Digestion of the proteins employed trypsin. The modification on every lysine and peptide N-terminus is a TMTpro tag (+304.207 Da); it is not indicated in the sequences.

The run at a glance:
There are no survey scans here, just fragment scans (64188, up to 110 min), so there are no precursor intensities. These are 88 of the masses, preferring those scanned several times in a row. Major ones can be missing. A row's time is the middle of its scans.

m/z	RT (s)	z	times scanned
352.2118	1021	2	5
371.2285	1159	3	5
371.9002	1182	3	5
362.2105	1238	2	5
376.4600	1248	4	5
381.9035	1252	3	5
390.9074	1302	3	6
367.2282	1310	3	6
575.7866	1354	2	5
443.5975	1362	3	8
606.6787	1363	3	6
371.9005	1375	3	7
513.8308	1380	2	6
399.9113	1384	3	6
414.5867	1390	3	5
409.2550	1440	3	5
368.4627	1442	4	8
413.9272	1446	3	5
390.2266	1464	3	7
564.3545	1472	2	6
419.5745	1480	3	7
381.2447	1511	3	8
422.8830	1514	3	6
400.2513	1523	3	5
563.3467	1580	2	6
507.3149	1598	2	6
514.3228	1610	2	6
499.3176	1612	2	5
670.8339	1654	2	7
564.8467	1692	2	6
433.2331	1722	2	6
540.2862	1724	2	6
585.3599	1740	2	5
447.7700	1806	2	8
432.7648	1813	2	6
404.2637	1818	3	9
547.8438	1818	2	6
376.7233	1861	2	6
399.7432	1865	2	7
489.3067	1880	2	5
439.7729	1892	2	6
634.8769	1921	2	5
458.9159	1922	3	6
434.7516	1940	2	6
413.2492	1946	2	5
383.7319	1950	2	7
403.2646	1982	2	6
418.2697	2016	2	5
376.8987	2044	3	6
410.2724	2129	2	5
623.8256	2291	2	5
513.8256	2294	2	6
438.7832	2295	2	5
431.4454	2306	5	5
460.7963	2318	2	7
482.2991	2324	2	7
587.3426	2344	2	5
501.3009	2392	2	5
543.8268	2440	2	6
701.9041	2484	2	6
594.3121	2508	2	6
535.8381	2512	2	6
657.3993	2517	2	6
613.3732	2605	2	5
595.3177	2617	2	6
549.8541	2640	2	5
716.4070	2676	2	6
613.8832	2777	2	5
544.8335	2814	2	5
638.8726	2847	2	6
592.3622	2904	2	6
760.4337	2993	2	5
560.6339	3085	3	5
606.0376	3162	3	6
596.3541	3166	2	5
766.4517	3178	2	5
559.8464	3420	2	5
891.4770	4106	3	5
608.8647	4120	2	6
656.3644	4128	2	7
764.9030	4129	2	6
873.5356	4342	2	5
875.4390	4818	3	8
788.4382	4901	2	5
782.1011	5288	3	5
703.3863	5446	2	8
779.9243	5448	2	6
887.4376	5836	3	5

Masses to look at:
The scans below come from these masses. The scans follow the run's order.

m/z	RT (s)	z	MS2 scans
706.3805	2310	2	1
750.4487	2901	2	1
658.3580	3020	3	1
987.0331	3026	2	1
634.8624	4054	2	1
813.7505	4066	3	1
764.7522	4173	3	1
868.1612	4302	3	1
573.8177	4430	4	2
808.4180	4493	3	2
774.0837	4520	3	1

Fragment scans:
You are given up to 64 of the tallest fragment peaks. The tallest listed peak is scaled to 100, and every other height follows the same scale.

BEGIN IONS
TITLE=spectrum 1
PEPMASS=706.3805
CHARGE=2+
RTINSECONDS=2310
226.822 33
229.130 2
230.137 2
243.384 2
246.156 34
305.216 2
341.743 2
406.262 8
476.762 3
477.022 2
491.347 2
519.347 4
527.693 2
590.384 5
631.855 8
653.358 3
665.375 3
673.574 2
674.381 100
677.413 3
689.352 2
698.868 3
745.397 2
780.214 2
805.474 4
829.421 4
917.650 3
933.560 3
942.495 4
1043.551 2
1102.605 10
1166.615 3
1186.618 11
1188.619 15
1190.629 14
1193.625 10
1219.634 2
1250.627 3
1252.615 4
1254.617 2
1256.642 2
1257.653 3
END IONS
Match: TIASQM(+15.99)VDAR
Match confidence: secure, 99%
Fragment assignments:
mz,ion
246.156,y2
406.262,b1
519.347,b2
590.384,b3
677.413,b4
805.474,b5
1166.615,b8
229.130,y2-NH3
829.421,y8-CH4SO
942.495,y9-CH4SO
1102.605,b8-CH4SO
1219.634,b9-H2O
491.347,a2
674.381,p-CH4SO^2
305.216,tag ion

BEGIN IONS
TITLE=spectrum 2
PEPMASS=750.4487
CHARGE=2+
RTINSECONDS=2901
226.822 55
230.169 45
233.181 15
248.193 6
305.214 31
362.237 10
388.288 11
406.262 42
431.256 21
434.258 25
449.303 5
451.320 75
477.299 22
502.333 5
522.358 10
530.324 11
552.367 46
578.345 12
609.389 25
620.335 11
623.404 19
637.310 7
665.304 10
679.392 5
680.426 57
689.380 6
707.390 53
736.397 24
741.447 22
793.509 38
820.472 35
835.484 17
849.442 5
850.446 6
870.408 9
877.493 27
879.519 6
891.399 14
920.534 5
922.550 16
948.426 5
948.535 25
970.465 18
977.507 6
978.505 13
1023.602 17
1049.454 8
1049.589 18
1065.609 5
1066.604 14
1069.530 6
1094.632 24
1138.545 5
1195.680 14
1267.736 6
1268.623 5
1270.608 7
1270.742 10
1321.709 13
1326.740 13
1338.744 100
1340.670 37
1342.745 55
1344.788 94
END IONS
Match: TATELGATK
Match confidence: secure, 99%
Fragment assignments:
mz,ion
451.320,y1
552.367,y2
623.404,y3
680.426,y4
793.509,y5
922.550,y6
1023.602,y7
1094.632,y8
406.262,b1
477.299,b2
578.345,b3
707.390,b4
820.472,b5
877.493,b6
948.535,b7
689.380,b4-H2O
449.303,a2
679.392,a4
920.534,a7
741.447,p-H2O^2
305.214,tag ion

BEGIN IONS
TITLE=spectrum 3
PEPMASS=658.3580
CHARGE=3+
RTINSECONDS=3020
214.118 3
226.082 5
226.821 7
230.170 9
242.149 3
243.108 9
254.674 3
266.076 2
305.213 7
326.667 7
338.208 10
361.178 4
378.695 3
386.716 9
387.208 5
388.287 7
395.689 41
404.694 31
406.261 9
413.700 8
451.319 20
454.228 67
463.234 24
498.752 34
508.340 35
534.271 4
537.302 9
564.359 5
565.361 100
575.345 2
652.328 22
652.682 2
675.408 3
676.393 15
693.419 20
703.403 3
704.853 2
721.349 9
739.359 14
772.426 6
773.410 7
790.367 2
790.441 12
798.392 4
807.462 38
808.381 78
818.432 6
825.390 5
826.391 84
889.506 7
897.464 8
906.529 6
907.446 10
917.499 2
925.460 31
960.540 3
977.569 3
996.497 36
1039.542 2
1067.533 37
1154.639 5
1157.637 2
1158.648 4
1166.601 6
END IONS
Match: TMDSSVAAVNQGGK
Match confidence: secure, 99%
Fragment assignments:
mz,ion
451.319,y1
508.340,y2
254.674,y2^2
565.361,y3
693.419,y4
807.462,y5
906.529,y6
977.569,y7
406.261,b1
537.302,b2
652.328,b3
739.359,b4
826.391,b5
925.460,b6
996.497,b7
1067.533,b8
1166.601,b9
675.408,y4-H2O
676.393,y4-NH3
790.441,y5-NH3
889.506,y6-NH3
960.540,y7-NH3
721.349,b4-H2O
808.381,b5-H2O
907.446,b6-H2O
798.392,a5
897.464,a6
1039.542,a8
652.682,p-NH3^3
214.118,VN internal
242.149,VAA internal
243.108,NQ internal
305.213,tag ion

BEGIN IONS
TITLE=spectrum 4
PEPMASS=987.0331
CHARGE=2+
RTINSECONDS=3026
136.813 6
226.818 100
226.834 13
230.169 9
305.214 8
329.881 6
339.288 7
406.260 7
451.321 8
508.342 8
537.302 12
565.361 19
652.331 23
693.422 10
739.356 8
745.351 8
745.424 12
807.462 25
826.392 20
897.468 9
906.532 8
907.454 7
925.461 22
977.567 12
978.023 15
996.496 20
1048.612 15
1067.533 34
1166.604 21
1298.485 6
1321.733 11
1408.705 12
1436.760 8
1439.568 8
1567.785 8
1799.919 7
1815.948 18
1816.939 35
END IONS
Same neutral mass as scan 3, at another charge and at about the same time. Recurring here: scan 3's b9, y1, y2, y3, y4, y5, y6 and y7.
Match: TMDSSVAAVNQGGK
Match confidence: secure, 99%
Fragment assignments:
mz,ion
451.321,y1
508.342,y2
565.361,y3
693.422,y4
807.462,y5
906.532,y6
977.567,y7
1048.612,y8
1321.733,y11
1436.760,y12
406.260,b1
537.302,b2
652.331,b3
739.356,b4
826.392,b5
925.461,b6
996.496,b7
1067.533,b8
1166.604,b9
1408.705,b11
907.454,b6-H2O
897.468,a6
978.023,p-H2O^2
305.214,tag ion

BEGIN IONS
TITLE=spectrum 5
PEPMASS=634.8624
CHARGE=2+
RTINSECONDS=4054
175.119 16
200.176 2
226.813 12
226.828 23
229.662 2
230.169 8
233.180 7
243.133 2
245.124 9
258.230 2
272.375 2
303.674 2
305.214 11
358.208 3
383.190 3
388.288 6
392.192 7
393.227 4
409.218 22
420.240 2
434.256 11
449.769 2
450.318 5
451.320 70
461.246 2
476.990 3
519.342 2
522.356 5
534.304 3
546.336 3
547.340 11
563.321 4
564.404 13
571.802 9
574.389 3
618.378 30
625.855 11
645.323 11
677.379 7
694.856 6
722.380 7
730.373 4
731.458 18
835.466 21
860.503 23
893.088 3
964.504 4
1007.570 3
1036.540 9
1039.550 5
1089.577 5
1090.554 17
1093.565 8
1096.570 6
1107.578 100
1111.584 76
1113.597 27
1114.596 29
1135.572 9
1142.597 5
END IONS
Match: ELAIEFSR
Match confidence: secure, 99%
Fragment assignments:
mz,ion
175.119,y1
409.218,y3
722.380,y6
835.466,y7
434.256,b1
547.340,b2
618.378,b3
731.458,b4
860.503,b5
1007.570,b6
245.124,y2-NH3
392.192,y3-NH3
519.342,a2
625.855,p-H2O^2
305.214,tag ion

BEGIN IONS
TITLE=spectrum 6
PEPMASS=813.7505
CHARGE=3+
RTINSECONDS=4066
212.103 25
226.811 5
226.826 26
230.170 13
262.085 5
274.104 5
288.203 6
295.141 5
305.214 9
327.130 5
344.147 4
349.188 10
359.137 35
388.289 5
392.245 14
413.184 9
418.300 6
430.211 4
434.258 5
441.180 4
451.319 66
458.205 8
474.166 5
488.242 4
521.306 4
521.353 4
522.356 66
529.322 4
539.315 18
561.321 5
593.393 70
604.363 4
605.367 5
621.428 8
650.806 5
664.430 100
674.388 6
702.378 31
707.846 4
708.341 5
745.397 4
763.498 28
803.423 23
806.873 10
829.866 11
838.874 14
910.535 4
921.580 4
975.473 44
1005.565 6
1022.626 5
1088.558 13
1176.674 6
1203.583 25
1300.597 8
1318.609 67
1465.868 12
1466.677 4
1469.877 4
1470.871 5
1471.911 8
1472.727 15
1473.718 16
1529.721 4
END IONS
Match: SFYTGDLDDPNM(+15.99)VAAAK
Match confidence: secure, 99%
Fragment assignments:
mz,ion
451.319,y1
522.356,y2
593.393,y3
664.430,y4
763.498,y5
910.535,y6
561.321,y8^2
392.245,b1
539.315,b2
702.378,b3
803.423,b4
975.473,b6
1088.558,b7
1203.583,b8
1318.609,b9
529.322,y8-CH4SO^2
521.306,b2-H2O
1300.597,b9-H2O
674.388,a3
212.103,PN internal
262.085,NM(+15.99) internal
274.104,TGD internal
327.130,DPN internal
344.147,DLD internal
359.137,PNM(+15.99) internal
458.205,PNM(+15.99)V internal
474.166,DPNM(+15.99) internal
305.214,tag ion

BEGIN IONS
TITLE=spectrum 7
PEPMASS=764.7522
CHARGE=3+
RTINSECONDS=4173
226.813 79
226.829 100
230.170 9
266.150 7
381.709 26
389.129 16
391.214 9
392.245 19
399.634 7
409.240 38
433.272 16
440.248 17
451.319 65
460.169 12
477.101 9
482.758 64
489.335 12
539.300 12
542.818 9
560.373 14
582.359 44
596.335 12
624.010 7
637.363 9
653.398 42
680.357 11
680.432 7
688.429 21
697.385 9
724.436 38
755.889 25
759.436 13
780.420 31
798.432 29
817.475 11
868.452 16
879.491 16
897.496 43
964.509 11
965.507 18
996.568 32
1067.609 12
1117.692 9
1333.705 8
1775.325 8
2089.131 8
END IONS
Match: QYTTVVADTGDIAAMK
Match confidence: secure, 99%
Fragment assignments:
mz,ion
451.319,y1
582.359,y2
653.398,y3
724.436,y4
433.272,b1
596.335,b2
697.385,b3
798.432,b4
897.496,b5
996.568,b6
1067.609,b7
680.357,b3-NH3
780.420,b4-H2O
879.491,b5-H2O
389.129,DTGD internal
Likely interfering peptide: LAAQEM(+15.99)LAAYAG, 2+, precursor 764.90. Ions: b2 489.335, b3 560.373, b4 688.429, b5 817.475, b6 964.509

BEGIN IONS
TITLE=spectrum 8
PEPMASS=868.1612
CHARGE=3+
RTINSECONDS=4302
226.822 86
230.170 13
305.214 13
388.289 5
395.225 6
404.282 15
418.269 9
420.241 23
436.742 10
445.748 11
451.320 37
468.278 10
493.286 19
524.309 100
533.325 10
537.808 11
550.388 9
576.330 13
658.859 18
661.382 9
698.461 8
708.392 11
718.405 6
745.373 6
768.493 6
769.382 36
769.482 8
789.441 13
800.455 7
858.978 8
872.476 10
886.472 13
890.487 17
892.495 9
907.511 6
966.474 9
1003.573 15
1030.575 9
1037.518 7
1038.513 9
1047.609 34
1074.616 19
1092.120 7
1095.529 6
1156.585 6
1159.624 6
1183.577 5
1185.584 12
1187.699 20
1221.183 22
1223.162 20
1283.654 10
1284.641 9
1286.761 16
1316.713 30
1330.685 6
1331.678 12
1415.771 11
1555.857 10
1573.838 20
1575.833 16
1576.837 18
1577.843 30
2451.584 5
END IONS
Match: DLQGATLAIVPGDPDRVEK
Match confidence: secure, 98%
Fragment assignments:
mz,ion
451.320,y1
418.269,y4^2
1047.609,y6
524.309,y6^2
1316.713,y9
658.859,y9^2
1415.771,y10
708.392,y10^2
800.455,y12^2
907.511,y14^2
1092.120,y18^2
420.241,b1
533.325,b2
661.382,b3
718.405,b4
789.441,b5
890.487,b6
1003.573,b7
1074.616,b8
1187.699,b9
1286.761,b10
1555.857,b13
1030.575,y6-NH3
872.476,b6-H2O
305.214,tag ion

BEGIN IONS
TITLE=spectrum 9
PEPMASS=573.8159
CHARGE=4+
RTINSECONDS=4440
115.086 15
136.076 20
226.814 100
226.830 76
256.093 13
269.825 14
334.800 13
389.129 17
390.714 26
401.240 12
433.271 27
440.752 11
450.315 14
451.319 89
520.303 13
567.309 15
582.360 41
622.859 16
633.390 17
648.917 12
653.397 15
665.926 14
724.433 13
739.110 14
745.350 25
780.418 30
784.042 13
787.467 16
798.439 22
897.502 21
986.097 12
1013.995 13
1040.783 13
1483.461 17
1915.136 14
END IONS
The same neutral mass as scan 7, in a different charge state, but 4 min later. The peaks in common include scan 7's b1, b5, y1, y2, y3 and y4.
Match: QYTTVVADTGDIAAMK
Match confidence: probable, 90%
Fragment assignments:
mz,ion
451.319,y1
582.360,y2
653.397,y3
724.433,y4
433.271,b1
897.502,b5
780.418,b4-H2O
389.129,DTGD internal
401.240,TTVV internal
136.076,immonium Y

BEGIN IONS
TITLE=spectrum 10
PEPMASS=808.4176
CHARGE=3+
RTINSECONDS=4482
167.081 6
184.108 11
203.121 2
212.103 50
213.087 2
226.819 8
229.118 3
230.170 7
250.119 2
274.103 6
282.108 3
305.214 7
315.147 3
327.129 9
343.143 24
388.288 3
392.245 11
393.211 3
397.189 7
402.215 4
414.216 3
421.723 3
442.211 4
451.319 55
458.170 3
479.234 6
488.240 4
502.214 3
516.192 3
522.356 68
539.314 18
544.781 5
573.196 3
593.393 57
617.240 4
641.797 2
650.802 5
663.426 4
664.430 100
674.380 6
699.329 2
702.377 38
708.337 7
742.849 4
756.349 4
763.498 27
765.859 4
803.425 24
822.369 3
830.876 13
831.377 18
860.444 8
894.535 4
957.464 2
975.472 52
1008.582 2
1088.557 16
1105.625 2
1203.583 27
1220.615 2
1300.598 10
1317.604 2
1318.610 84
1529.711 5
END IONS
Relative to scan 6, the neutral mass is about 16.00 Da lighter. Shared peaks include scan 6's b7, b8, b9, y1, y2, y3, y4 and y5. Shifted by that mass: scan 6's y6 to 894.535.
Match: SFYTGDLDDPNMVAAAK
Match confidence: secure, 99%
Fragment assignments:
mz,ion
451.319,y1
522.356,y2
593.393,y3
664.430,y4
763.498,y5
894.535,y6
1008.582,y7
1105.625,y8
392.245,b1
539.314,b2
702.377,b3
803.425,b4
860.444,b5
975.472,b6
1088.557,b7
1203.583,b8
1318.610,b9
1529.711,b11
957.464,b6-H2O
1300.598,b9-H2O
674.380,a3
184.108,PN-CO internal
212.103,PN internal
213.087,DP internal
229.118,DL internal
274.103,TGD internal
327.129,DPN internal
343.143,PNM internal
442.211,PNMV internal
458.170,DPNM internal
305.214,tag ion

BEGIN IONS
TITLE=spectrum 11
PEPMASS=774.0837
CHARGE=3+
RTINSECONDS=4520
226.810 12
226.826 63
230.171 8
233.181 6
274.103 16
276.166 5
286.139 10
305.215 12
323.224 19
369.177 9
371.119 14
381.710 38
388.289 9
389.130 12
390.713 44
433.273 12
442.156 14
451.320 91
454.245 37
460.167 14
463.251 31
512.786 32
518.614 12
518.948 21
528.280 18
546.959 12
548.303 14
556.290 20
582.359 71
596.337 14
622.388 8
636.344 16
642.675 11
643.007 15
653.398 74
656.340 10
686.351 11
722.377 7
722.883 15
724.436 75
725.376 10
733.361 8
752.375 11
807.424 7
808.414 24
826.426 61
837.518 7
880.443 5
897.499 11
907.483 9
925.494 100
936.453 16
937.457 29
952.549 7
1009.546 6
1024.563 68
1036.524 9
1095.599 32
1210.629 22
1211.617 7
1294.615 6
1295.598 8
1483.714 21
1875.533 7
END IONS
Relative to scan 7, this peptide measures about 27.99 Da heavier. The peaks in common include that scan's b1, b2, y1, y2, y3 and y4. Shifted by that mass: scan 7's b3 to 725.376, b4 to 826.426, b5 to 925.494, b6 to 1024.563, b7 to 1095.599.
Match: QYT(+27.99)TVVADTGDIAAMK
Match confidence: probable, 85%
Fragment assignments:
mz,ion
451.320,y1
582.359,y2
653.398,y3
724.436,y4
837.518,y5
952.549,y6
433.273,b1
596.337,b2
725.376,b3
826.426,b4
925.494,b5
1024.563,b6
1095.599,b7
1210.629,b8
1483.714,b11
808.414,b4-H2O
907.483,b5-H2O
897.499,a5
274.103,DTG internal
286.139,VAD internal
389.130,DTGD internal
305.215,tag ion

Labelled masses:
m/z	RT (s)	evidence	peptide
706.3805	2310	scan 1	TIASQM(+15.99)VDAR
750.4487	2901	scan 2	TATELGATK
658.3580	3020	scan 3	TMDSSVAAVNQGGK
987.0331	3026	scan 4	TMDSSVAAVNQGGK
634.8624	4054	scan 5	ELAIEFSR
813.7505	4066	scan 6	SFYTGDLDDPNM(+15.99)VAAAK
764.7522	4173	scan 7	QYTTVVADTGDIAAMK
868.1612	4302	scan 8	DLQGATLAIVPGDPDRVEK
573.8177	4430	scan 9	QYTTVVADTGDIAAMK
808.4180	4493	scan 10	SFYTGDLDDPNMVAAAK
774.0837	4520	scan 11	QYT(+27.99)TVVADTGDIAAMK